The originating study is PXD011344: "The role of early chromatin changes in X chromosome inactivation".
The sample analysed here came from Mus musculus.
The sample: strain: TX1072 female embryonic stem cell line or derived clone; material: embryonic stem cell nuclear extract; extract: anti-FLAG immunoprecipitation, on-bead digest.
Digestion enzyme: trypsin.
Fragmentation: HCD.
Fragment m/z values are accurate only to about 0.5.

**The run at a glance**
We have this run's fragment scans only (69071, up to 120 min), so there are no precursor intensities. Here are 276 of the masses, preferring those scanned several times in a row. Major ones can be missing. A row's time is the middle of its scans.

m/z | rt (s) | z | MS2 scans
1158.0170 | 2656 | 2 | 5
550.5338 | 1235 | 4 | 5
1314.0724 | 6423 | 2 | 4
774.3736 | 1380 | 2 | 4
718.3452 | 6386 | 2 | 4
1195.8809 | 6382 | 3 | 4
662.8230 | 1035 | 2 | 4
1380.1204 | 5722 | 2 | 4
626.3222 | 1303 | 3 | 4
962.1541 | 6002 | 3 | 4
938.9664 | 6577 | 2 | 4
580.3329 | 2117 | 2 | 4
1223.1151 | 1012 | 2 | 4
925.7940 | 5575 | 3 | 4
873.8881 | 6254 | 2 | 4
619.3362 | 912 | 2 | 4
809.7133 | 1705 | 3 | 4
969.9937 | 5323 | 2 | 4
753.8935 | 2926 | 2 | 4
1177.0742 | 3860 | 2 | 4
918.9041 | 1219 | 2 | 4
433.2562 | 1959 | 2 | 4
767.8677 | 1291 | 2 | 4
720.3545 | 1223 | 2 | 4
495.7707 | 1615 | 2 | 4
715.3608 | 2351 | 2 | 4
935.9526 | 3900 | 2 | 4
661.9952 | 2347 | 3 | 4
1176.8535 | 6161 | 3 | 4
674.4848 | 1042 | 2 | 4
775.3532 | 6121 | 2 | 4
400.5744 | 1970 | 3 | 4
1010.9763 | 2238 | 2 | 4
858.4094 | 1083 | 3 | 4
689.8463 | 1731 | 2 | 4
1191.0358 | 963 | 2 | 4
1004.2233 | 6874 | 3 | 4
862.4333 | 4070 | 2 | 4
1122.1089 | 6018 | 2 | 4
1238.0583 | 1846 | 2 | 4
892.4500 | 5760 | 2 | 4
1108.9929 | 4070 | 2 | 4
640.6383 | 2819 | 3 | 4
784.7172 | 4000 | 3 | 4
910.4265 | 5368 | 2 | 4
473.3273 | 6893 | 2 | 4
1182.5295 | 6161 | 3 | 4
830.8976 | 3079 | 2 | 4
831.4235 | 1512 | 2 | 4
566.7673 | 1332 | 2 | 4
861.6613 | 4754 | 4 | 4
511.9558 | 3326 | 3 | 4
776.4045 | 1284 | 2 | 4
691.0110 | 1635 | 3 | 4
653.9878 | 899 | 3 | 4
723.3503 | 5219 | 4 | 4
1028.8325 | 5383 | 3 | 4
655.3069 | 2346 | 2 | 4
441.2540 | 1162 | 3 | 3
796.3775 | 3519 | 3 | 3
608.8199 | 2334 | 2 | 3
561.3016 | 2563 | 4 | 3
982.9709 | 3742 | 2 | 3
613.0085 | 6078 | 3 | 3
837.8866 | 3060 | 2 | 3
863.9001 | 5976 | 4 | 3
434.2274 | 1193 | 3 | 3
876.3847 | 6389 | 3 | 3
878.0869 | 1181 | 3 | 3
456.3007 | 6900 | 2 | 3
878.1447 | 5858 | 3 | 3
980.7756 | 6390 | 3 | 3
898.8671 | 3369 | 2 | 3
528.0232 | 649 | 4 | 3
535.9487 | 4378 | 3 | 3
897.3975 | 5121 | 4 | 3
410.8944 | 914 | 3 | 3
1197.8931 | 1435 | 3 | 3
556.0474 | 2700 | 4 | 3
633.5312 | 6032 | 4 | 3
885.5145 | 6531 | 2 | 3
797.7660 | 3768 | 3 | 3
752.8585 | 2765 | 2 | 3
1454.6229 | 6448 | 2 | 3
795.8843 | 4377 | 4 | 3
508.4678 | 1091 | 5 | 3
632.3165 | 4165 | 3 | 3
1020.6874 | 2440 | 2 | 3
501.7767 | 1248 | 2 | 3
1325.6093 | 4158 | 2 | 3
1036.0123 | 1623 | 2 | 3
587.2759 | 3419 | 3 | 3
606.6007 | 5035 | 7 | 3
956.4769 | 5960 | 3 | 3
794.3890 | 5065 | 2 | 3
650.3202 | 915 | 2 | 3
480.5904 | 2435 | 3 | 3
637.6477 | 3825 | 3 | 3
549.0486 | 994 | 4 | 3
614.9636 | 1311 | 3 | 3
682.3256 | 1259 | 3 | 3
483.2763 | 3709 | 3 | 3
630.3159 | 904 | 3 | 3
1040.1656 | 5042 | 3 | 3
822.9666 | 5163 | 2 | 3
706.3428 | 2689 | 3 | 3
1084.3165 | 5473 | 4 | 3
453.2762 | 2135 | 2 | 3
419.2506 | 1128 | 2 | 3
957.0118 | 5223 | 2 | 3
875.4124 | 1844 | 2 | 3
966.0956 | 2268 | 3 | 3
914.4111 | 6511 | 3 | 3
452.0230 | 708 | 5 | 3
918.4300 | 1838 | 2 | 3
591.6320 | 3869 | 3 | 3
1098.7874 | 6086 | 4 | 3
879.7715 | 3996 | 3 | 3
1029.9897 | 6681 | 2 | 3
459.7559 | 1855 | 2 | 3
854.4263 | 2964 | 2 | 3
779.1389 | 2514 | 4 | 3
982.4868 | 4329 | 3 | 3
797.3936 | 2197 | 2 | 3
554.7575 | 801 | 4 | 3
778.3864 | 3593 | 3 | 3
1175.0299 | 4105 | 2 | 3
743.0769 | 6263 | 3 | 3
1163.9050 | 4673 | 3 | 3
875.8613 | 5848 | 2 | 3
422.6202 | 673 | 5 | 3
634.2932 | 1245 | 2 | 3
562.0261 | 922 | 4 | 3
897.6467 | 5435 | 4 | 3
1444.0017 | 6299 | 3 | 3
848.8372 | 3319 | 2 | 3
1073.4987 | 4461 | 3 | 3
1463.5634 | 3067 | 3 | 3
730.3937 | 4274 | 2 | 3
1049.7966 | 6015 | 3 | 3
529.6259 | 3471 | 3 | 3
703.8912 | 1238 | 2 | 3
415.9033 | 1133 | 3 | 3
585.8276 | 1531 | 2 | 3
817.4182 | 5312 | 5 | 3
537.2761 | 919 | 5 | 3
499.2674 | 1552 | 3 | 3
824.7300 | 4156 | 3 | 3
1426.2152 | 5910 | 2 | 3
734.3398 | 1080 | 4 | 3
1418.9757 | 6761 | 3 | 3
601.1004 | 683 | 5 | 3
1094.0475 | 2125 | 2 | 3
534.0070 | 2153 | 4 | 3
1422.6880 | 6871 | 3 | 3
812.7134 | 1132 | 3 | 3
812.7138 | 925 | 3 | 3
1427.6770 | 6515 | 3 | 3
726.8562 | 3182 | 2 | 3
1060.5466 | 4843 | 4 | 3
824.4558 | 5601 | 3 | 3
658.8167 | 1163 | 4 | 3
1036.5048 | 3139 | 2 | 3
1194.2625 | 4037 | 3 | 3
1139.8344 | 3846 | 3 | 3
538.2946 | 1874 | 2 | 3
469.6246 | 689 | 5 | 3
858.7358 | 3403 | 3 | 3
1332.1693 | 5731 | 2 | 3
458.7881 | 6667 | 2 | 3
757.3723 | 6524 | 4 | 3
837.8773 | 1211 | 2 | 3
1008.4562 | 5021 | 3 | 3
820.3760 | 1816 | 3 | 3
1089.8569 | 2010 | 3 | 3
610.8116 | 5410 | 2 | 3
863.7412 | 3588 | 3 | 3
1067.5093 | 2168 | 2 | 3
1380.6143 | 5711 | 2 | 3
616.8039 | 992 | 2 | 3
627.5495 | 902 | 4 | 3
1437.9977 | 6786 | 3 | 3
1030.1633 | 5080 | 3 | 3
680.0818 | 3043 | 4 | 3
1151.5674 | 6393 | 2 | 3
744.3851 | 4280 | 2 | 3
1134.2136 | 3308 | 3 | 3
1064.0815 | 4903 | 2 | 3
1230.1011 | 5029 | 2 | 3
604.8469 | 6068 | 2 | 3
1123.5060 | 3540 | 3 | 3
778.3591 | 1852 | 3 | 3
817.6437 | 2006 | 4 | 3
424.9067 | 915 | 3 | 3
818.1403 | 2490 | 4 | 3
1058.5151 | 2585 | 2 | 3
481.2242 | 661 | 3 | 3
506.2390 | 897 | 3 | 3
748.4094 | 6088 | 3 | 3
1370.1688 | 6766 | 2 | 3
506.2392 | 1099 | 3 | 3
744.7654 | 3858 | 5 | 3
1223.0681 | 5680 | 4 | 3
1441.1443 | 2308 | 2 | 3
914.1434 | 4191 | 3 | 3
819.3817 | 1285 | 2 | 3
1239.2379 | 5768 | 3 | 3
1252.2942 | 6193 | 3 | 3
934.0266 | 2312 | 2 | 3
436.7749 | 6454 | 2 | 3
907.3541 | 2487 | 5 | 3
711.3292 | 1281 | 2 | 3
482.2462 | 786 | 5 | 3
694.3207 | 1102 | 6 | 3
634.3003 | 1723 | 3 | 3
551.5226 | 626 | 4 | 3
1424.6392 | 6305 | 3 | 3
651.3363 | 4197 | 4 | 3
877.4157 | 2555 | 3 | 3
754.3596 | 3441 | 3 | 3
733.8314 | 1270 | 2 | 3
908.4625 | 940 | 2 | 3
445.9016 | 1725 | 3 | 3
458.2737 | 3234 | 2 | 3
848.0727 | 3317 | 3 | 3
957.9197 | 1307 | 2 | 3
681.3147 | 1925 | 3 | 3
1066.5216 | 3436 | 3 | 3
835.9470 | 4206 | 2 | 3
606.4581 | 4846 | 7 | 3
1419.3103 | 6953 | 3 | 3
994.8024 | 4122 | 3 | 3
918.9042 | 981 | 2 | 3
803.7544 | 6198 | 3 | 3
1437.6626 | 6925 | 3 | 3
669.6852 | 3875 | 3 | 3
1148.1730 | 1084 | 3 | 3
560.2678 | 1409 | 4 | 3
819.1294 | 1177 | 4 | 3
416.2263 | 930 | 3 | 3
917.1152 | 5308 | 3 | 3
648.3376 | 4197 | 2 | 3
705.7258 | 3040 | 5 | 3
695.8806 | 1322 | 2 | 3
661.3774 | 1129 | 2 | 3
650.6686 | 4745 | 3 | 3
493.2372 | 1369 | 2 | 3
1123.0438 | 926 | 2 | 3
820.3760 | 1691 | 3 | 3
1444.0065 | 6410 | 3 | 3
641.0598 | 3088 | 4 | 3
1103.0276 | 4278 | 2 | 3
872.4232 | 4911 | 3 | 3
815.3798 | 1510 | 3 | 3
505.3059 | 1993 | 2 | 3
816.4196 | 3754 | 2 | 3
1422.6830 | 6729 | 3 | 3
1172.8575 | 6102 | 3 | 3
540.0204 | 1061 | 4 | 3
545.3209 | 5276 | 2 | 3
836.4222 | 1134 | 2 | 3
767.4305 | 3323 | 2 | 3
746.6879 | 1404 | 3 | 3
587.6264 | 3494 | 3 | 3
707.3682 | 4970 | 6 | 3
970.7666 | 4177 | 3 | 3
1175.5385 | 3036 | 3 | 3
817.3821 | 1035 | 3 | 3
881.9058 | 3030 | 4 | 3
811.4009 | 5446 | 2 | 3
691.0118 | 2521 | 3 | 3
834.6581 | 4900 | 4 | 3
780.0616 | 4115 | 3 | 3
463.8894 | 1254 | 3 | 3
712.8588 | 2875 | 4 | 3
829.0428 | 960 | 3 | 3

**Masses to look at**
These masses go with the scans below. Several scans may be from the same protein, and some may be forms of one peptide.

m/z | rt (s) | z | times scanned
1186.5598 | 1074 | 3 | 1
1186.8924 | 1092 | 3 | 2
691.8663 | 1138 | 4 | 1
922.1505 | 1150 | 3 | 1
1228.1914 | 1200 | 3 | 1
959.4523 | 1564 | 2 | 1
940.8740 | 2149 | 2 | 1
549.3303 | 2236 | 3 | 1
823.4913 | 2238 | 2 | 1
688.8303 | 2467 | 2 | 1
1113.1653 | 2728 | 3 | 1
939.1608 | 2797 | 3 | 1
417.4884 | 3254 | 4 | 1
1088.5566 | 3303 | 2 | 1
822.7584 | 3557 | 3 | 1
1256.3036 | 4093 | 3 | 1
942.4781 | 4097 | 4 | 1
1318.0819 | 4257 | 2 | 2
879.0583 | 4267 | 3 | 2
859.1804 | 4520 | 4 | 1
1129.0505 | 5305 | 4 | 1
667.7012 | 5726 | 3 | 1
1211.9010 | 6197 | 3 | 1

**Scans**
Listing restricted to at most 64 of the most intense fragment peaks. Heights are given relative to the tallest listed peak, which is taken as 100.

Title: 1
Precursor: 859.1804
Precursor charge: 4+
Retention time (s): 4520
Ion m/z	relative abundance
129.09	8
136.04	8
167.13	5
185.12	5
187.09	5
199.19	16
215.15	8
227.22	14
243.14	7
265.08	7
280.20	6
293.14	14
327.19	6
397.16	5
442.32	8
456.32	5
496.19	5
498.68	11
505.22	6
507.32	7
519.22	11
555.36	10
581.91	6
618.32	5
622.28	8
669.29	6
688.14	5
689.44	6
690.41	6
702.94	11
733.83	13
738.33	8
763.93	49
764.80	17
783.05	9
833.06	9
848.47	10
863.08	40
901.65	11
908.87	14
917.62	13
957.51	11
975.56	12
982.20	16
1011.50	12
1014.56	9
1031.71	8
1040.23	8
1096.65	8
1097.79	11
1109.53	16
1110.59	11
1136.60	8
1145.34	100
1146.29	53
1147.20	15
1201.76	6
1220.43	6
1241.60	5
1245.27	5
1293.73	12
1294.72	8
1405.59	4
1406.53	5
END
Suggested sequence: IIYEVDDPSLPNDEGITALHNAVCAGHTEIVK, probability 99%
Protein: Apoptosis-stimulating of p53 protein 2 (Tp53bp2, Q8CG79)
Annotated peaks:
- 129.09: y1-H2O
- 136.04: immonium Y
- 199.19: a2
- 227.22: b2
- 519.22: b4
- 555.36: y16(3+) or y11-H2O(2+)
- 618.32: b5
- 763.93: y22(3+)
- 848.47: b7
- 863.08: y25(3+)
- 917.62: y18(2+)
- 957.51: y9
- 982.20: y19(2+)
- 1014.56: b9-H2O
- 1109.53: y11-H2O
- 1110.59: y11-H2O iso1
- 1145.34: y22(2+)
- 1201.76: y23(2+)
- 1241.60: y12
- 1245.27: y24(2+)
- 1293.73: y25(2+)

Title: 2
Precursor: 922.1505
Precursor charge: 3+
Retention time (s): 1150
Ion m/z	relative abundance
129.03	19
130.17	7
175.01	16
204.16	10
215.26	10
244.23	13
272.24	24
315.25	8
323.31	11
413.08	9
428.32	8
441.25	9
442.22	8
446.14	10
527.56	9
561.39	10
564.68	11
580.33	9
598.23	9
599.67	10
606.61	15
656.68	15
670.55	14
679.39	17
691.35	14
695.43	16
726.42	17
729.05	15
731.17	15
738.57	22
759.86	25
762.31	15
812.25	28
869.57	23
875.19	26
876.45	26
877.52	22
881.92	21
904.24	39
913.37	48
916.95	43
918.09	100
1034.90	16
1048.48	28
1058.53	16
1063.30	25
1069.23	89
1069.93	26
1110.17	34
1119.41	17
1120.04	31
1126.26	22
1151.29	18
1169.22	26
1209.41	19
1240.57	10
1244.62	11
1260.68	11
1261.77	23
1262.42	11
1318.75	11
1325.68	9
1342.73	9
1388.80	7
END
Suggested sequence: KLWVTPSSENPHGATSTVSQGKPSLR, probability 90%
Protein: Tight junction protein 1 (Tjp1, A0A0U1RPB2)
Annotated peaks:
- 175.01: y1
- 428.32: b3
- 812.25: y16(2+) or b7
- 1069.23: y21(2+)
- 1120.04: y22(2+)
- 1169.22: y23(2+)
- 1260.68: y12
- 1262.42: y24(2+)
- 1318.75: y25(2+)
- 1388.80: y14

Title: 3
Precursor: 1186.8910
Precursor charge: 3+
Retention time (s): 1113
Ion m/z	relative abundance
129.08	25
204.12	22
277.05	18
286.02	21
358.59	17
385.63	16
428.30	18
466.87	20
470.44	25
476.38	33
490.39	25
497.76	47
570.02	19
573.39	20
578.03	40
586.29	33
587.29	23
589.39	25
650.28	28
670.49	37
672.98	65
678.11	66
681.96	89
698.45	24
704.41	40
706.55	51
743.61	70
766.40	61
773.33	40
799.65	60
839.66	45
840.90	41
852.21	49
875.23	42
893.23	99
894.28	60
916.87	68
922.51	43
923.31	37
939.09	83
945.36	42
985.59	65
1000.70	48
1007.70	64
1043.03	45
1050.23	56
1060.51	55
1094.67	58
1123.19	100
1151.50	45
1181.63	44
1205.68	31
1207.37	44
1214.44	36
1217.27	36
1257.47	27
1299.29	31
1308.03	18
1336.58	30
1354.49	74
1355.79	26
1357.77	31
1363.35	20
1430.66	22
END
Suggested sequence: SEGTTPEKN(+0.98)AASQQDAVTEGAMPAATGKDQPPSTGK, probability 35%; alternatively SEGTTPEKNAASQQ(+0.98)DAVTEGAMPAATGKDQPPSTGK, probability 25%; alternatively SEGTTPEKNAASQ(+0.98)QDAVTEGAMPAATGKDQPPSTGK, probability 25%; alternatively another sequence or form, probability 15%
Protein: Myb-binding protein 1A (Mybbp1a, Q7TPV4)
Annotated peaks (best match):
- 129.08: y1-H2O
- 204.12: y2
- 476.38: b5
- 573.39: b6
- 586.29: y6
- 743.61: y15(2+)
- 773.33: b15(2+)
- 922.51: y19(2+)
- 945.36: b9
- 1007.70: y21(2+)
- 1151.50: b23(2+)
- 1257.47: y13
- 1308.03: y27(2+)
- 1354.49: y14
- 1430.66: b14

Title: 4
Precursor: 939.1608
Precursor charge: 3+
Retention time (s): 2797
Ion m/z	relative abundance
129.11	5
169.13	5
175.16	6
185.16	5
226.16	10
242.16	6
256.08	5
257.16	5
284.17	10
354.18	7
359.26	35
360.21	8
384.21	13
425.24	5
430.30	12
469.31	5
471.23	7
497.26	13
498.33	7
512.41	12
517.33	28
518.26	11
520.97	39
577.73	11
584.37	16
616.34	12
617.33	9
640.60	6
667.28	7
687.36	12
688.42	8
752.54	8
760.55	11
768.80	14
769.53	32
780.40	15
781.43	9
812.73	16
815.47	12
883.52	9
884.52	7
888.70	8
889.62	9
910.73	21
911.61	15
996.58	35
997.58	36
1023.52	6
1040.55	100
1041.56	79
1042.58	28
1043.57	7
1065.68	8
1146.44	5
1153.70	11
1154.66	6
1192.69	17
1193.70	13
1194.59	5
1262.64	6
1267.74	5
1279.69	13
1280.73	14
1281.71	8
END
Suggested sequence: AALQQKENLPVSPDGNLPQQAVSAPSR, probability 99%
Protein: Apoptosis-stimulating of p53 protein 2 (Tp53bp2, Q8CG79)
Annotated peaks:
- 175.16: y1
- 256.08: b3
- 359.26: y3
- 360.21: y3 iso1
- 384.21: b4
- 430.30: y4
- 512.41: b5
- 517.33: y5
- 518.26: y5 iso1
- 520.97: y10(2+)
- 616.34: y6
- 687.36: y7
- 768.80: y15(2+) or y22(3+)
- 812.73: y16(2+)
- 815.47: y8
- 883.52: b8
- 888.70: b17(2+)
- 910.73: y18(2+)
- 996.58: b9
- 1023.52: y10-NH3
- 1040.55: y10
- 1041.56: y10 iso1
- 1153.70: y11
- 1154.66: y11 iso1
- 1192.69: b11
- 1262.64: b12-NH3
- 1267.74: y12
- 1279.69: b12
- 1280.73: y24(2+)

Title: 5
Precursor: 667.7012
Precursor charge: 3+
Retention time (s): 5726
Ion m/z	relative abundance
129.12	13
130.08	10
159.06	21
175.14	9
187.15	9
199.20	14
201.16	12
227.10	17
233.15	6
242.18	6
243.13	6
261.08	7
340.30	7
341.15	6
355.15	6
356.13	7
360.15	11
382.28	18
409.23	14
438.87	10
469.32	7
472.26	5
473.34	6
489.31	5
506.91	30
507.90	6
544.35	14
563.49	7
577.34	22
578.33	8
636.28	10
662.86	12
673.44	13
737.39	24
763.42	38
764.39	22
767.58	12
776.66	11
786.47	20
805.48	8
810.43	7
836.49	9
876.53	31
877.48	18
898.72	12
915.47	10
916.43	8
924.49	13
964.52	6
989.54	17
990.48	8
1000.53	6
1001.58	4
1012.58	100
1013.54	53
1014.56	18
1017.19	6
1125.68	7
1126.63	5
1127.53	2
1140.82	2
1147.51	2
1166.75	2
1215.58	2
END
Suggested sequence: HSLAPAWLLPELEALQGR, probability 99%
Protein: FIGNL1-interacting regulator of recombination and mitosis (Firrm, Q3TQQ9)
Annotated peaks:
- 159.06: immonium W
- 175.14: y1
- 360.15: y3
- 382.28: b7(2+)
- 409.23: b4
- 438.87: b8(2+)
- 473.34: y4
- 506.91: y9(2+)
- 544.35: y5
- 563.49: y10(2+)
- 577.34: b6
- 578.33: b6 iso1
- 673.44: y6
- 763.42: b7
- 764.39: b7 iso1
- 786.47: y7
- 876.53: b8
- 877.48: b8 iso1
- 915.47: y8
- 989.54: b9
- 990.48: b9 iso1
- 1012.58: y9
- 1013.54: y9 iso1
- 1125.68: y10
- 1126.63: y10 iso1
- 1215.58: b11

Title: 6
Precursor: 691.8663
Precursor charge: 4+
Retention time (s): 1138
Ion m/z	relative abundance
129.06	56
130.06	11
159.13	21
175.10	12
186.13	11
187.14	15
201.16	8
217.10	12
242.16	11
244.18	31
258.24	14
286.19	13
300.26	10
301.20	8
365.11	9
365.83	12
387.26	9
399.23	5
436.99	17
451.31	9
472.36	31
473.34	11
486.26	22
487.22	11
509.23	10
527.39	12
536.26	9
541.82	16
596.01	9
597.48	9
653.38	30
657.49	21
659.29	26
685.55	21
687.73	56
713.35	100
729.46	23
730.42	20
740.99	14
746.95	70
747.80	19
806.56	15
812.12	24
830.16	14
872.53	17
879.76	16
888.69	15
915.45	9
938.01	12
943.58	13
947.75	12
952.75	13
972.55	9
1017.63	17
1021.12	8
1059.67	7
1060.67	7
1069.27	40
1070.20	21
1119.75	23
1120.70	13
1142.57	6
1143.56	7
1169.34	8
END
The same neutral mass as scan 2, at another charge and at about the same time. Shared peaks include scan 2's y1, y21(2+), y22(2+) and y23(2+).
Suggested sequence: KLWVTPSSENPHGATSTVSQGKPSLR, probability 99%
Protein: Tight junction protein 1 (Tjp1, A0A0U1RPB2)
Annotated peaks:
- 159.13: immonium W
- 175.10: y1
- 242.16: b2
- 436.99: y8(2+)
- 472.36: y4
- 473.34: y4 iso1
- 527.39: b4
- 541.82: y16(3+)
- 657.49: y6
- 687.73: p-H2O(4+)
- 713.35: y21(3+)
- 746.95: y22(3+)
- 812.12: y16(2+)
- 872.53: y8
- 879.76: y25(3+)
- 888.69: b17-H2O(2+)
- 938.01: b18-H2O(2+)
- 1069.27: y21(2+)
- 1119.75: y22(2+)
- 1169.34: y23(2+)

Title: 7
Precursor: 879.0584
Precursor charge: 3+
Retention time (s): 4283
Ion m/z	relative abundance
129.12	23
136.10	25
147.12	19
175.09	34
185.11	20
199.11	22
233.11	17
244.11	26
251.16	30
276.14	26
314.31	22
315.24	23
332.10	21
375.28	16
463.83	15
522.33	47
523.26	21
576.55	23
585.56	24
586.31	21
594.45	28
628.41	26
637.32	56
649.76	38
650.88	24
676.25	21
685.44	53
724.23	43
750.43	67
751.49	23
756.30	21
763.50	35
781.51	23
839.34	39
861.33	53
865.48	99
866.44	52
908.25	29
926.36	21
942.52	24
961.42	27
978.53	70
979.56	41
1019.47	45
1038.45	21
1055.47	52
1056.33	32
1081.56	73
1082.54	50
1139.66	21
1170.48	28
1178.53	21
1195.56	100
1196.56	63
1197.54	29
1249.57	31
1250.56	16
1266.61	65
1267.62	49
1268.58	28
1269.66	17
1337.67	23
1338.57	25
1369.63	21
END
Suggested sequence: LHGADTEDSEDQAANCLDLDFVTR, probability 99%
Protein: Myb-binding protein 1A (Mybbp1a, Q7TPV4)
Annotated peaks:
- 175.09: y1
- 233.11: b2-H2O
- 251.16: b2
- 276.14: y2
- 375.28: y3
- 463.83: b9(2+)
- 522.33: y4
- 523.26: y4 iso1
- 637.32: y5
- 649.76: b12(2+)
- 676.25: b13-H2O(2+)
- 685.44: b13(2+)
- 724.23: b7
- 750.43: y6
- 751.49: y6 iso1
- 839.34: b8
- 865.48: y7
- 866.44: y7 iso1
- 926.36: b9
- 961.42: y8-NH3
- 978.53: y8
- 979.56: y8 iso1
- 1055.47: b10
- 1056.33: b10 iso1
- 1081.56: y9
- 1082.54: y9 iso1
- 1170.48: b11
- 1178.53: y10-NH3
- 1195.56: y10
- 1196.56: y10 iso1
- 1249.57: y11-NH3
- 1250.56: y11-NH3 iso1
- 1266.61: y11
- 1267.62: y11 iso1
- 1337.67: y12
- 1369.63: b13

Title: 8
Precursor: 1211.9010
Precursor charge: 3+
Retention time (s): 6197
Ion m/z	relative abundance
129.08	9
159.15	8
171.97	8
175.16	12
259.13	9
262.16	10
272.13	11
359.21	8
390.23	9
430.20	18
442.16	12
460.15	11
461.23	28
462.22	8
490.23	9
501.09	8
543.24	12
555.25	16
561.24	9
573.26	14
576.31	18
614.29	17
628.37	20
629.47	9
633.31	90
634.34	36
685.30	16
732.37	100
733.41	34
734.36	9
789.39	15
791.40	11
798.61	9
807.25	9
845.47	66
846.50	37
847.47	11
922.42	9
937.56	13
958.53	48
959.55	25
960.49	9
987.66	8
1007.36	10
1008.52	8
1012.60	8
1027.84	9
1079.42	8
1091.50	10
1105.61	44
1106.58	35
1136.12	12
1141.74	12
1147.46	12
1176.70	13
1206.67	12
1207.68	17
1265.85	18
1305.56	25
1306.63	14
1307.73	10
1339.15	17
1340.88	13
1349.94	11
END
Suggested sequence: STTS(-18.01)TIESFAAQEKQM(+15.99)EVCEVCGAFLIVGDAQSR, probability 25%; alternatively STTST(-18.01)IESFAAQEKQM(+15.99)EVCEVCGAFLIVGDAQSR, probability 20%; alternatively S(-18.01)TTSTIESFAAQEKQM(+15.99)EVCEVCGAFLIVGDAQSR, probability 15%; alternatively STT(-18.01)STIESFAAQEKQM(+15.99)EVCEVCGAFLIVGDAQSR, probability 15%; alternatively another sequence or form, probability 25%
Protein: Luc7-like protein 3 (Luc7l3, Q5SUF2), if the peptide is right
Annotated peaks (best match):
- 175.16: y1
- 262.16: y2
- 272.13: b3-H2O
- 359.21: b4
- 390.23: y3
- 442.16: b5-H2O
- 460.15: b5
- 461.23: y4
- 462.22: y4 iso1
- 555.25: b6-H2O
- 573.26: b6
- 576.31: y5
- 633.31: y6
- 634.34: y6 iso1
- 732.37: y7
- 733.41: y7 iso1
- 789.39: b8
- 845.47: y8
- 846.50: y8 iso1
- 958.53: y9
- 959.55: y9 iso1
- 1007.36: b10
- 1008.52: b10 iso1
- 1105.61: y10
- 1106.58: y10 iso1
- 1176.70: y11
- 1206.67: b12
- 1349.94: y25(2+)

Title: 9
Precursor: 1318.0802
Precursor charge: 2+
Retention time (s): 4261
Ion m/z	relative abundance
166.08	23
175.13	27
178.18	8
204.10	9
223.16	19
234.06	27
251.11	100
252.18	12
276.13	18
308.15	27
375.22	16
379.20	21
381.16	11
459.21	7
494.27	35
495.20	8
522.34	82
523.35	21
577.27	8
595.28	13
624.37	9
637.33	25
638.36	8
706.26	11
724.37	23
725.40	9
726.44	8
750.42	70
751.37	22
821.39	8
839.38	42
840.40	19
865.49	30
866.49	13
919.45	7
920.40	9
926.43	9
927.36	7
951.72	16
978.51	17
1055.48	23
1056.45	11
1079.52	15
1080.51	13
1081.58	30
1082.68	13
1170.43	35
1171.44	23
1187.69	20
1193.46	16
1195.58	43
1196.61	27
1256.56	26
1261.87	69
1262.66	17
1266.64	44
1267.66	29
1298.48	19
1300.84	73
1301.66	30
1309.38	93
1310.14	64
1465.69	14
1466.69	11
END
Same neutral mass as scan 7, at another charge and at about the same time. The peaks in common include that scan's y4, y5, y6, y7, y8, y9, y10 and y11.
Suggested sequence: LHGADTEDSEDQAANCLDLDFVTR, probability 99%
Protein: Myb-binding protein 1A (Mybbp1a, Q7TPV4)
Annotated peaks:
- 175.13: y1
- 223.16: a2
- 251.11: b2
- 276.13: y2
- 308.15: b3
- 375.22: y3
- 379.20: b4
- 494.27: b5
- 495.20: b5 iso1
- 522.34: y4
- 523.35: y4 iso1
- 577.27: b6-H2O
- 595.28: b6
- 637.33: y5
- 638.36: y5 iso1
- 706.26: b7-H2O
- 724.37: b7
- 725.40: b7 iso1
- 750.42: y6
- 751.37: y6 iso1
- 821.39: b8-H2O
- 839.38: b8
- 840.40: b8 iso1
- 865.49: y7
- 866.49: y7 iso1
- 926.43: b9
- 978.51: y8
- 1055.48: b10
- 1056.45: b10 iso1
- 1081.58: y9
- 1082.68: y9 iso1
- 1170.43: b11
- 1171.44: b11 iso1
- 1195.58: y10
- 1196.61: y10 iso1
- 1261.87: y23(2+)
- 1266.64: y11
- 1267.66: y11 iso1
- 1298.48: b12
- 1309.38: p-H2O(2+)
- 1465.69: y13
- 1466.69: y13 iso1

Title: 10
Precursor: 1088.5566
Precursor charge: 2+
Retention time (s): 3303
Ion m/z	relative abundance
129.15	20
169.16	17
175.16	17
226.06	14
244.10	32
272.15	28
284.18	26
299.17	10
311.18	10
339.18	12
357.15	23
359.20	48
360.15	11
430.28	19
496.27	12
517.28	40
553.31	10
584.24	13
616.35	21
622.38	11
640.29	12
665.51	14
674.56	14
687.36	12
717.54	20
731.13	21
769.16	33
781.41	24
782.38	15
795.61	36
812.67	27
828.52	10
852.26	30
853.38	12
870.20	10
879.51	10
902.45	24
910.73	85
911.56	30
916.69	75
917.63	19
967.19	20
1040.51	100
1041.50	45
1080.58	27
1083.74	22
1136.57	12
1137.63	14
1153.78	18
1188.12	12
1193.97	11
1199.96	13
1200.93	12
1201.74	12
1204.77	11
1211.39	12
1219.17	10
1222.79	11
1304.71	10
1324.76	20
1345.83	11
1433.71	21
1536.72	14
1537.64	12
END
Against scan 4, this peptide measures about 639.36 Da lighter. The peaks in common include scan 4's y4, y5, y6, y7, y10, y11, y16(2+) and y18(2+). Moved by the same mass: scan 4's b8 to 244.10 (b2 here), b9 to 357.15 (b3 here), b11 to 553.31 (b5 here), b12 to 640.29 (b6 here).
Suggested sequence: ENLPVSPDGNLPQQAVSAPSR, probability 99%
Protein: Apoptosis-stimulating of p53 protein 2 (Tp53bp2, Q8CG79)
Annotated peaks:
- 175.16: y1
- 226.06: b2-H2O
- 244.10: b2
- 339.18: b3-H2O
- 357.15: b3
- 359.20: y3
- 360.15: y3 iso1
- 430.28: y4
- 517.28: y5
- 553.31: b5
- 616.35: y6
- 622.38: b6-H2O
- 640.29: b6
- 687.36: y7
- 769.16: y15(2+)
- 812.67: y16(2+)
- 852.26: b8
- 853.38: b8 iso1
- 910.73: y18(2+)
- 967.19: y19(2+)
- 1040.51: y10
- 1041.50: y10 iso1
- 1136.57: b11
- 1153.78: y11
- 1324.76: y13
- 1536.72: y15
- 1537.64: y15 iso1

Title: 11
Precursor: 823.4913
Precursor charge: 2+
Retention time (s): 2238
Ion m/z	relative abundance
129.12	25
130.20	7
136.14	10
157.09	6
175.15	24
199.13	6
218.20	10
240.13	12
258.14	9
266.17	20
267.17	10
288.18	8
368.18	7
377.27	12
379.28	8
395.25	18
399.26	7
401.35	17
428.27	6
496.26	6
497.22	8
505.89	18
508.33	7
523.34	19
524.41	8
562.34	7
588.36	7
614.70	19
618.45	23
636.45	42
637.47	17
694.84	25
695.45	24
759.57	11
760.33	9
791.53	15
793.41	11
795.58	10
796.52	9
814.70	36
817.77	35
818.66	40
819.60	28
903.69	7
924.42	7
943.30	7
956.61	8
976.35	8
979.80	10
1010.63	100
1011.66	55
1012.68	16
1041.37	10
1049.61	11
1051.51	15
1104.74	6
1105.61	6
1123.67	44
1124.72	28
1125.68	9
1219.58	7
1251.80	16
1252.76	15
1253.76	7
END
Suggested sequence: KEHKLPNVALDLLR, probability 98%
Protein: Myb-binding protein 1A (Mybbp1a, Q7TPV4)
Annotated peaks:
- 157.09: y1-H2O
- 175.15: y1
- 240.13: b2-H2O
- 258.14: b2
- 288.18: y2
- 377.27: b3-H2O
- 395.25: b3
- 401.35: y3
- 505.89: y9(2+)
- 523.34: b4
- 524.41: b4 iso1
- 562.34: y10(2+)
- 618.45: b5-H2O
- 636.45: b5
- 637.47: b5 iso1
- 759.57: y13(2+)
- 814.70: p-H2O(2+)
- 1010.63: y9
- 1011.66: y9 iso1
- 1105.61: y10-H2O
- 1123.67: y10
- 1124.72: y10 iso1
- 1251.80: y11
- 1252.76: y11 iso1

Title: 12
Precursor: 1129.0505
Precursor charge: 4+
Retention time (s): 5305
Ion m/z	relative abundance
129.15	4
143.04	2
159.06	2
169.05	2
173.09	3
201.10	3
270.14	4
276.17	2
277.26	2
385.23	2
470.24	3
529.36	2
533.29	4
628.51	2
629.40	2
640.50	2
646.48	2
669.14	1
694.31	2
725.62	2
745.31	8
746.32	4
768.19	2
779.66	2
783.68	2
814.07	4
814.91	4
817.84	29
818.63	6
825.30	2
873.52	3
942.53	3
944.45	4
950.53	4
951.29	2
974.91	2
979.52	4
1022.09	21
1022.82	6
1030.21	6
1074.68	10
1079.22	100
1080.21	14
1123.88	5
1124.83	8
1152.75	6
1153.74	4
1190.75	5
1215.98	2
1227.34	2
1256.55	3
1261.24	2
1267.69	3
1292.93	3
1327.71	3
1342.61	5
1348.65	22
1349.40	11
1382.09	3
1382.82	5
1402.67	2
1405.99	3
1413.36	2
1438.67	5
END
Suggested sequence: AEPATPAEAAQSDRHSLLEHSREFLDFFWDIAKPDQETR via the M+2 peak, probability 90%
Protein: Myb-binding protein 1A (Mybbp1a, Q7TPV4)
Annotated peaks:
- 159.06: immonium W
- 173.09: a2
- 201.10: b2
- 270.14: a3
- 276.17: y2
- 470.24: b5
- 533.29: y4
- 745.31: y6
- 746.32: y6 iso1
- 817.84: y13-H2O(2+)
- 873.52: y7
- 944.45: y8
- 1079.22: y17(2+)

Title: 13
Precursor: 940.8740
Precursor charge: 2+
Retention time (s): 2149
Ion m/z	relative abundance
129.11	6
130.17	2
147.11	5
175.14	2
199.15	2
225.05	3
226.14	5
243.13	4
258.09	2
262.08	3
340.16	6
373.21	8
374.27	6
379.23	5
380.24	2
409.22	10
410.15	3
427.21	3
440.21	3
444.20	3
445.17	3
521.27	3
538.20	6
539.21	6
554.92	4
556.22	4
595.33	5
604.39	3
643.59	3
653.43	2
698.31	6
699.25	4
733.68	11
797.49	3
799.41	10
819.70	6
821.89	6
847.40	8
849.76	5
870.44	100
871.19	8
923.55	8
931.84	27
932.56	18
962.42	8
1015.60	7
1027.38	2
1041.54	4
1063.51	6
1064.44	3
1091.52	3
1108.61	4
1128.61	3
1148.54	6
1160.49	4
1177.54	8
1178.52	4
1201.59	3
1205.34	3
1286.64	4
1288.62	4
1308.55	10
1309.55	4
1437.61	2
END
Suggested sequence: QNNSEMNTYTCGEFDK, probability 99%
Protein: Reduced expression 2 (Rex2, A2AWF2)
Annotated peaks:
- 129.11: y1-H2O
- 147.11: y1
- 225.05: b2-H2O
- 226.14: b2-NH3
- 243.13: b2
- 262.08: y2
- 340.16: b3-NH3
- 409.22: y3
- 410.15: y3 iso1
- 427.21: b4-NH3
- 444.20: b4
- 521.27: y4-NH3
- 538.20: y4
- 556.22: b5-NH3
- 595.33: y5
- 698.31: y6
- 799.41: y7
- 931.84: p-H2O(2+)
- 962.42: y8
- 1063.51: y9
- 1160.49: y10-NH3
- 1177.54: y10
- 1178.52: y10 iso1
- 1286.64: b11
- 1308.55: y11
- 1309.55: y11 iso1
- 1437.61: y12

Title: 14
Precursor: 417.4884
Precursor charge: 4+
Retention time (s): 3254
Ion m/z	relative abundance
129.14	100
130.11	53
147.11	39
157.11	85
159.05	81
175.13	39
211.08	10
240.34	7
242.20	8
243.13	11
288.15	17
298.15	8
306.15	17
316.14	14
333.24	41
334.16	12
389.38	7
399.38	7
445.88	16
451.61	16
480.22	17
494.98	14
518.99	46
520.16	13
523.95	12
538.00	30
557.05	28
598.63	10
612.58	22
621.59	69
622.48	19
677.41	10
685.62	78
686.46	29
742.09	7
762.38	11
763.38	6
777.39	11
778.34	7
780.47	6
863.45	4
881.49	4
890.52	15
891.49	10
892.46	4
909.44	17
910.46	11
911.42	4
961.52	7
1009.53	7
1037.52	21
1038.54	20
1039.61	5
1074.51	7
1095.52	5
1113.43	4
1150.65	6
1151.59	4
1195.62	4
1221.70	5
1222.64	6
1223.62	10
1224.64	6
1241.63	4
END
Suggested sequence: LALKESRFELFWK, probability 99%
Protein: Myb-binding protein 1A (Mybbp1a, Q7TPV4)
Annotated peaks:
- 129.14: y1-H2O
- 147.11: y1
- 157.11: a2
- 159.05: immonium W
- 298.15: b3
- 316.14: y2-NH3 or b8(3+)
- 333.24: y2
- 445.88: b11(3+)
- 480.22: y3
- 494.98: y11(3+)
- 518.99: y12(3+)
- 538.00: b9(2+)
- 557.05: y8(2+)
- 621.59: y9(2+)
- 685.62: y10(2+)
- 742.09: y11(2+)
- 777.39: y12(2+)
- 780.47: b7-H2O
- 1074.51: b9
- 1095.52: y8-NH3
- 1223.62: y9-H2O
- 1241.63: y9

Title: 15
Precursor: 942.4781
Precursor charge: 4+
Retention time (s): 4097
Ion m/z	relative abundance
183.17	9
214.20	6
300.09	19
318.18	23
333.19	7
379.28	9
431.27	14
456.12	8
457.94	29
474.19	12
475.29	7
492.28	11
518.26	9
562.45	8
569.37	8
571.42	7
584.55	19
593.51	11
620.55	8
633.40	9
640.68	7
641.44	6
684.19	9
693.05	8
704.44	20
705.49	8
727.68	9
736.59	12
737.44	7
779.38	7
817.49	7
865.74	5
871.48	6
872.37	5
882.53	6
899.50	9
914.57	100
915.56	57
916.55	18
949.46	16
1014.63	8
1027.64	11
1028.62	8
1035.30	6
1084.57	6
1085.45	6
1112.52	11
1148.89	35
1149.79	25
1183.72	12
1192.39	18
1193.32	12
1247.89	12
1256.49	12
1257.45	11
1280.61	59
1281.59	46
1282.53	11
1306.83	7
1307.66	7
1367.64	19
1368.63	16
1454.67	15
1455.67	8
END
Suggested sequence: QIHLPYFGQTAQSPSDMKPDGNAQQLPIAATSVGAK, probability 90%
Protein: Apoptosis-stimulating of p53 protein 2 (Tp53bp2, Q8CG79)
Annotated peaks:
- 214.20: a2
- 379.28: b3
- 457.94: y10(2+)
- 474.19: b4-H2O
- 492.28: b4
- 562.45: y6
- 571.42: b5-H2O
- 593.51: b10(2+)
- 633.40: y7
- 693.05: b12(2+)
- 704.44: y8
- 705.49: y8 iso1
- 736.59: b13(2+)
- 817.49: y9
- 882.53: b7-NH3
- 899.50: b7
- 914.57: y10
- 915.56: y10 iso1
- 1027.64: y11
- 1028.62: y11 iso1
- 1084.57: b9
- 1112.52: b20-H2O(2+)
- 1148.89: y23(2+)
- 1192.39: y24(2+)
- 1256.49: y25(2+) or b11
- 1306.83: b24(2+)
- 1367.64: b12-NH3
- 1368.63: b12-NH3 iso1
- 1454.67: b13-NH3
- 1455.67: b13-NH3 iso1

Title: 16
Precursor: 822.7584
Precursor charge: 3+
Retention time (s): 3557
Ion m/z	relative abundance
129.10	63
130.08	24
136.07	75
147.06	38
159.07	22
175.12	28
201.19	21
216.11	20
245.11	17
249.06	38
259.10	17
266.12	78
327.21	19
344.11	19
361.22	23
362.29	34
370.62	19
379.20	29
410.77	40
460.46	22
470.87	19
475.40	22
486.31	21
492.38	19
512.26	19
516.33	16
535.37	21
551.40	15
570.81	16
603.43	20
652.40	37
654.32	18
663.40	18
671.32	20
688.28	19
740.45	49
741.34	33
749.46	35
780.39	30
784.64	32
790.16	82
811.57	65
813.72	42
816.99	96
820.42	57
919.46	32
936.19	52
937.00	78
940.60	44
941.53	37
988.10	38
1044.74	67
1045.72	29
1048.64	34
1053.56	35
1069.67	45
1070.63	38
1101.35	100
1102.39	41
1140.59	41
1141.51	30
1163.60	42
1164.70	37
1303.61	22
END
Suggested sequence: unidentified

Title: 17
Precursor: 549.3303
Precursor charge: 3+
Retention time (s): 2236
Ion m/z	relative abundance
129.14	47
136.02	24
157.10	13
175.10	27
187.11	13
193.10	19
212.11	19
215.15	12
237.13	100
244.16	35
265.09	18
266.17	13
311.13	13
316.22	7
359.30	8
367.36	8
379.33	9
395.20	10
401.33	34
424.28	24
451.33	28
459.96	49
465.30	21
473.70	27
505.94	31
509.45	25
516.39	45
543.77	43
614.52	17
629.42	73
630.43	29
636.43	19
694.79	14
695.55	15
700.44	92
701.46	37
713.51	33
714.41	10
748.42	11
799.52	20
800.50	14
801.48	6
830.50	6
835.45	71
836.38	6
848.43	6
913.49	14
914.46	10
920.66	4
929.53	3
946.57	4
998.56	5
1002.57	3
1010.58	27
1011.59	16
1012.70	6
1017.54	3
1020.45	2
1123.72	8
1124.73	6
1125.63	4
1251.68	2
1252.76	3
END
Same neutral mass as scan 11, in a different charge state and at about the same time. The peaks in common include scan 11's b3, b5, y1, y3, y9, y9(2+), y10 and y11.
Suggested sequence: KEHKLPNVALDLLR, probability 99%
Protein: Myb-binding protein 1A (Mybbp1a, Q7TPV4)
Annotated peaks:
- 157.10: y1-H2O
- 175.10: y1
- 316.22: b8(3+)
- 367.36: b6(2+)
- 395.20: b3
- 401.33: y3
- 424.28: b7(2+)
- 473.70: b8(2+)
- 505.94: y9(2+)
- 509.45: b9(2+)
- 516.39: y4
- 614.52: b11-H2O(2+)
- 629.42: y5
- 630.43: y5 iso1
- 636.43: b5
- 694.79: y12(2+)
- 700.44: y6
- 701.46: y6 iso1
- 799.52: y7
- 830.50: b7-NH3
- 913.49: y8
- 914.46: y8 iso1
- 929.53: b8-NH3
- 946.57: b8
- 1010.58: y9
- 1011.59: y9 iso1
- 1017.54: b9
- 1123.72: y10
- 1124.73: y10 iso1
- 1251.68: y11

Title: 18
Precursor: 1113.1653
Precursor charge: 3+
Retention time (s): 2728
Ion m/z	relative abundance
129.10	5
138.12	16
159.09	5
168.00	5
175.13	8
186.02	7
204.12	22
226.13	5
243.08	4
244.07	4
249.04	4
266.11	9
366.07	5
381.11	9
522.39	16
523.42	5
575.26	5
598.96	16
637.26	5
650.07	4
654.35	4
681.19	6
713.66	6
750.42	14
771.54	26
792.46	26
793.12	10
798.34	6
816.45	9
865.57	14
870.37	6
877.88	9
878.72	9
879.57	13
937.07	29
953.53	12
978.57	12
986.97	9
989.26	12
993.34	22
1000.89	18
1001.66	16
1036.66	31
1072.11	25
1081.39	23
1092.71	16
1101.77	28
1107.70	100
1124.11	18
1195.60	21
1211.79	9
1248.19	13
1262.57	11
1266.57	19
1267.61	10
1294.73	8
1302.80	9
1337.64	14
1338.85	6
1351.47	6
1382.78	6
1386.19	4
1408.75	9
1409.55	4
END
Against scan 7, the neutral mass is about 702.32 Da heavier. Shared peaks include scan 7's y4, y5, y6, y7, y8, y10, y11 and y12. Moved by the same mass, divided by the ion's charge: that scan's b2 to 953.53 (b8 here), b12(2+) to 1000.89 (b18(2+) here), b13(2+) to 1036.66 (b19(2+) here).
Suggested sequence: HQDGHKLHGADTEDSEDQAANCLDLDFVTR, probability 99%
Protein: Myb-binding protein 1A (Mybbp1a, Q7TPV4)
Annotated peaks:
- 175.13: y1
- 249.04: b2-NH3
- 266.11: b2
- 381.11: b3
- 522.39: y4
- 523.42: y4 iso1
- 575.26: b5
- 598.96: b11(2+)
- 637.26: y5
- 750.42: y6
- 771.54: b14(2+)
- 798.34: b7-H2O
- 816.45: b7
- 865.57: y7
- 870.37: b16-H2O(2+)
- 879.57: b16(2+)
- 937.07: b17(2+)
- 953.53: b8
- 978.57: y8
- 993.34: b9-NH3
- 1000.89: b18(2+)
- 1036.66: b19(2+)
- 1081.39: y9 or b10
- 1195.60: y10
- 1266.57: y11
- 1267.61: y11 iso1
- 1294.73: b24(2+)
- 1337.64: y12
- 1351.47: b25(2+)
- 1408.75: b26(2+)

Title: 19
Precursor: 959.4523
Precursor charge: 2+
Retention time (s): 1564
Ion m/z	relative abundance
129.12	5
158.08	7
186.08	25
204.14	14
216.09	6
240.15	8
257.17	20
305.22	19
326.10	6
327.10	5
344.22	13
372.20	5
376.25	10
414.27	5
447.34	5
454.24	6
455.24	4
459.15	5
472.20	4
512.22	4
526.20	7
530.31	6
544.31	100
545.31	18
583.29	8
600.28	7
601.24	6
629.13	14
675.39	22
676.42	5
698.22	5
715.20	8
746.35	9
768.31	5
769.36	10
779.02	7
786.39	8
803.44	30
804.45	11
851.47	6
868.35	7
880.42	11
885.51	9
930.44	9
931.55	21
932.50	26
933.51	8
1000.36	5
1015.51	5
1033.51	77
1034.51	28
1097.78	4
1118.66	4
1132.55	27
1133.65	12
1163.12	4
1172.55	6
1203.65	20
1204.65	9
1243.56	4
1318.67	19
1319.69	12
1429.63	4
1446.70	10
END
Suggested sequence: NAASQQDAVTEGAMPAATGK, probability 99%
Protein: Myb-binding protein 1A (Mybbp1a, Q7TPV4)
Annotated peaks:
- 129.12: y1-H2O
- 158.08: a2
- 186.08: b2
- 204.14: y2
- 240.15: b3-NH3
- 257.17: b3
- 305.22: y3
- 326.10: b4-H2O
- 344.22: b4
- 376.25: y4
- 447.34: y5
- 454.24: b5-H2O
- 472.20: b5
- 544.31: y6
- 545.31: y6 iso1
- 583.29: b6-NH3
- 600.28: b6
- 675.39: y7
- 676.42: y7 iso1
- 698.22: b7-NH3
- 715.20: b7
- 746.35: y8
- 768.31: b8-H2O
- 769.36: b8-NH3
- 779.02: y16-H2O(2+)
- 803.44: y9
- 804.45: y9 iso1
- 868.35: b9-NH3
- 885.51: b9
- 932.50: y10
- 933.51: y10 iso1
- 1015.51: y11-H2O
- 1033.51: y11
- 1034.51: y11 iso1
- 1132.55: y12
- 1133.65: y12 iso1
- 1172.55: b12
- 1203.65: y13
- 1204.65: y13 iso1
- 1243.56: b13
- 1318.67: y14
- 1319.69: y14 iso1
- 1429.63: y15-NH3
- 1446.70: y15

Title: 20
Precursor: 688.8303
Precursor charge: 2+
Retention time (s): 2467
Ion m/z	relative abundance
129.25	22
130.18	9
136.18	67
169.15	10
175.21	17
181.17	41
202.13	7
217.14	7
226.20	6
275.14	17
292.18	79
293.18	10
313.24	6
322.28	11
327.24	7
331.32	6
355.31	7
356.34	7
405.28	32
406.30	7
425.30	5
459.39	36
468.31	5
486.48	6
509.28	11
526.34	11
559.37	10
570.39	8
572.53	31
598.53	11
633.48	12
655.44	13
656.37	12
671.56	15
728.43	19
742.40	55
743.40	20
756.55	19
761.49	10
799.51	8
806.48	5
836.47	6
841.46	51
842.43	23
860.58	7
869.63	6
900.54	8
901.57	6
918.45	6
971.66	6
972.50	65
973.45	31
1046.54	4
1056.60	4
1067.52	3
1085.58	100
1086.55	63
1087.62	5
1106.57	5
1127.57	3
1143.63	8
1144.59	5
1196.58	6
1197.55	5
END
Suggested sequence: YQLMVSETSYR, probability 99%
Protein: HAUS augmin-like complex subunit 3 (Haus3, Q8QZX2)
Annotated peaks:
- 175.21: y1
- 275.14: b2-NH3
- 292.18: b2
- 405.28: b3
- 406.30: b3 iso1
- 425.30: y3
- 509.28: y4-NH3
- 526.34: y4
- 598.53: y10-H2O(2+)
- 655.44: y5
- 742.40: y6
- 743.40: y6 iso1
- 841.46: y7
- 842.43: y7 iso1
- 972.50: y8
- 973.45: y8 iso1
- 1067.52: y9-H2O
- 1085.58: y9
- 1086.55: y9 iso1
- 1196.58: y10-NH3
- 1197.55: y10-NH3 iso1

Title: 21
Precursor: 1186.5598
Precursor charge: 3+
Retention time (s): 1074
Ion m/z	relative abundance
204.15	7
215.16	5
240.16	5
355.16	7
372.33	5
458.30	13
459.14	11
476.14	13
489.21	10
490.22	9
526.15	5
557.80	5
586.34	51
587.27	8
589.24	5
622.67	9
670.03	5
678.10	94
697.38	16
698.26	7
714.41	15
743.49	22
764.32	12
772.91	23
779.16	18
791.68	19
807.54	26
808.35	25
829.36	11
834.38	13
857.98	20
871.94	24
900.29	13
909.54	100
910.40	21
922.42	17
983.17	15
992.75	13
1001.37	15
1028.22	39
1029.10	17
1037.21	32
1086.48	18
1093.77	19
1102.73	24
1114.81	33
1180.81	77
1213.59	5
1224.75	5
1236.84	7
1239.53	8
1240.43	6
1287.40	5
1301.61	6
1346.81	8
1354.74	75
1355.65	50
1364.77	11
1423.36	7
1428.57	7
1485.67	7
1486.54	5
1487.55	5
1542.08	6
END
Suggested sequence: SEGTTPEKNAASQQDAVTEGAMPAATGKDQPPSTGK, probability 99%
Protein: Myb-binding protein 1A (Mybbp1a, Q7TPV4)
Annotated peaks:
- 204.15: y2
- 458.30: b5-H2O
- 476.14: b5
- 489.21: y5
- 586.34: y6
- 587.27: y6 iso1
- 678.10: y14(2+)
- 697.38: y7-NH3
- 698.26: y7-NH3 iso1
- 714.41: y7
- 743.49: y15(2+)
- 772.91: b15(2+)
- 779.16: y16(2+)
- 807.54: y17(2+)
- 829.36: y8
- 857.98: b17(2+)
- 871.94: y18(2+)
- 922.42: y19(2+)
- 992.75: b20-H2O(2+)
- 1001.37: b20(2+)
- 1028.22: y31(3+) or b21-H2O(2+)
- 1037.21: b21(2+)
- 1086.48: b11
- 1093.77: b22-H2O(2+)
- 1102.73: b22(2+)
- 1114.81: y34(3+)
- 1180.81: p-H2O(3+)
- 1236.84: y25(2+)
- 1239.53: y13-H2O
- 1240.43: y13-H2O iso1
- 1301.61: b13
- 1354.74: y14
- 1355.65: y14 iso1
- 1364.77: y28(2+)
- 1428.57: y29(2+)
- 1485.67: y15
- 1486.54: y15 iso1
- 1542.08: y31(2+)

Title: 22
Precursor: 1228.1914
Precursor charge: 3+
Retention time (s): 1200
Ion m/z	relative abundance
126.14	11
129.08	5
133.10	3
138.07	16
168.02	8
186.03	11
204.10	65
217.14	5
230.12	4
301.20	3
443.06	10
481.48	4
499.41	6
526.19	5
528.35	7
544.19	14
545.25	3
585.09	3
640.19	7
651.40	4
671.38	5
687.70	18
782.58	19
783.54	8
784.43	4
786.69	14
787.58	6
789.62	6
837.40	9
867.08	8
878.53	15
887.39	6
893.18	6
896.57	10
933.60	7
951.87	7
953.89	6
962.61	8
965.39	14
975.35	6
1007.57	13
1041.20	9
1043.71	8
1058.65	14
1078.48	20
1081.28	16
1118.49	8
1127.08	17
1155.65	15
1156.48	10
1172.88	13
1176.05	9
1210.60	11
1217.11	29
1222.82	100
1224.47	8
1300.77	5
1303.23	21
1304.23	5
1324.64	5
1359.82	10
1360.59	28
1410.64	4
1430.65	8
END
Suggested sequence: (-17.03)-QSEDTNPESKESDTKNEVNGTSEDIKSEGDTQSN, probability 90%
Protein: Luc7-like protein 3 (Luc7l3, Q5SUF2)
Annotated peaks:
- 133.10: y1
- 443.06: b4
- 526.19: b5-H2O
- 544.19: b5
- 545.25: b5 iso1
- 640.19: b6-H2O
- 837.40: y8
- 887.39: b16(2+)
- 951.87: b17(2+)
- 965.39: y9
- 1058.65: b19(2+)
- 1078.48: y10
- 1081.28: b10-H2O or y30(3+)
- 1127.08: y21(2+)
- 1210.60: b11-H2O
- 1303.23: b24(2+)
- 1359.82: b25(2+)
- 1430.65: b13

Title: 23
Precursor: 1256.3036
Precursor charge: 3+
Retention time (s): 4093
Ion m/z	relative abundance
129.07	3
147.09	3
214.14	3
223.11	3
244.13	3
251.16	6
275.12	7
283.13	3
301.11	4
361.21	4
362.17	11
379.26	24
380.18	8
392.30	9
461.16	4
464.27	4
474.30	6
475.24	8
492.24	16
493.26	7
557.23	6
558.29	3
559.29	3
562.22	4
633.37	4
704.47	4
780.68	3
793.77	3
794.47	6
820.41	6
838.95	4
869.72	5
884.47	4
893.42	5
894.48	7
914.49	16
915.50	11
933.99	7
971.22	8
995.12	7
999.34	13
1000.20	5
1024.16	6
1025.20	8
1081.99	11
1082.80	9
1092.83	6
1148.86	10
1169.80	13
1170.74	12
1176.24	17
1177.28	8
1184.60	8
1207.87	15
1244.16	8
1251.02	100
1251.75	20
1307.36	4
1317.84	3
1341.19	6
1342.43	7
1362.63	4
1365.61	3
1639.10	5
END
Same neutral mass as scan 15, in a different charge state and at about the same time. Shared peaks include scan 15's b3, b4, y6, y7, y8, y10 and y23(2+).
Suggested sequence: QIHLPYFGQTAQSPSDMKPDGNAQQLPIAATSVGAK, probability 90%
Protein: Apoptosis-stimulating of p53 protein 2 (Tp53bp2, Q8CG79)
Annotated peaks:
- 129.07: y1-H2O
- 147.09: y1
- 214.14: a2
- 275.12: y3
- 361.21: b3-H2O
- 362.17: b3-NH3
- 379.26: b3
- 380.18: b3 iso1
- 461.16: y5
- 464.27: a4
- 474.30: b4-H2O
- 475.24: b4-NH3
- 492.24: b4
- 493.26: b4 iso1
- 562.22: y6
- 633.37: y7
- 704.47: y8
- 869.72: y18(2+)
- 914.49: y10
- 915.50: y10 iso1
- 999.34: y20(2+)
- 1148.86: y23(2+)
- 1176.24: y34(3+)
- 1207.87: b35(3+) or y35-H2O(3+)
- 1342.43: y27(2+)

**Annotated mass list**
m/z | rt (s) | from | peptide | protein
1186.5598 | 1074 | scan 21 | SEGTTPEKNAASQQDAVTEGAMPAATGKDQPPSTGK | Mybbp1a
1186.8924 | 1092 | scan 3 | SEGTTPEKN(+0.98)AASQQDAVTEGAMPAATGKDQPPSTGK (site uncertain) | Mybbp1a
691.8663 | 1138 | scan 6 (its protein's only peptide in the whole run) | KLWVTPSSENPHGATSTVSQGKPSLR | Tjp1 (rests on one peptide)
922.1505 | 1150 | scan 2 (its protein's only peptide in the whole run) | KLWVTPSSENPHGATSTVSQGKPSLR | Tjp1 (rests on one peptide)
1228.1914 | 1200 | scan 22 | (-17.03)-QSEDTNPESKESDTKNEVNGTSEDIKSEGDTQSN | Luc7l3
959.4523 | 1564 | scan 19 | NAASQQDAVTEGAMPAATGK | Mybbp1a
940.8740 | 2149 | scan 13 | QNNSEMNTYTCGEFDK | Rex2
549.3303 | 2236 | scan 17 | KEHKLPNVALDLLR | Mybbp1a
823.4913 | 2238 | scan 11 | KEHKLPNVALDLLR | Mybbp1a
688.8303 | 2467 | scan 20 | YQLMVSETSYR | Haus3
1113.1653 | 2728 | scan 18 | HQDGHKLHGADTEDSEDQAANCLDLDFVTR | Mybbp1a
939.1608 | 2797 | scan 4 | AALQQKENLPVSPDGNLPQQAVSAPSR | Tp53bp2
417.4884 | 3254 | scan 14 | LALKESRFELFWK | Mybbp1a
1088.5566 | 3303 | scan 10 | ENLPVSPDGNLPQQAVSAPSR | Tp53bp2
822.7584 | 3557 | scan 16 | unlabelled | -
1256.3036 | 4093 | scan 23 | QIHLPYFGQTAQSPSDMKPDGNAQQLPIAATSVGAK | Tp53bp2
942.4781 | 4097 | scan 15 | QIHLPYFGQTAQSPSDMKPDGNAQQLPIAATSVGAK | Tp53bp2
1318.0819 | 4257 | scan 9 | LHGADTEDSEDQAANCLDLDFVTR | Mybbp1a
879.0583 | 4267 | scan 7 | LHGADTEDSEDQAANCLDLDFVTR | Mybbp1a
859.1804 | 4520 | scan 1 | IIYEVDDPSLPNDEGITALHNAVCAGHTEIVK | Tp53bp2
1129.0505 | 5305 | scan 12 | AEPATPAEAAQSDRHSLLEHSREFLDFFWDIAKPDQETR via the M+2 peak | Mybbp1a
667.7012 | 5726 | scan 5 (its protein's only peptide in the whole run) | HSLAPAWLLPELEALQGR | Firrm (rests on one peptide)
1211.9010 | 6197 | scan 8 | STTS(-18.01)TIESFAAQEKQM(+15.99)EVCEVCGAFLIVGDAQSR (only a guess) | Luc7l3, if the peptide is right

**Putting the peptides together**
- Scans 1, 4, 10, 15 and 23: 4 peptides of Apoptosis-stimulating of p53 protein 2 (Tp53bp2, Q8CG79). These scans cover residues 317-343, 507-542 and 945-976 of its 1128 residues.
- Scans 3, 7, 9, 11, 12, 14, 17, 18, 19 and 21: 7 peptides of Myb-binding protein 1A (Mybbp1a, Q7TPV4). These scans cover residues 10-48, 258-284, 942-971 and 1187-1222 of its 1344 residues.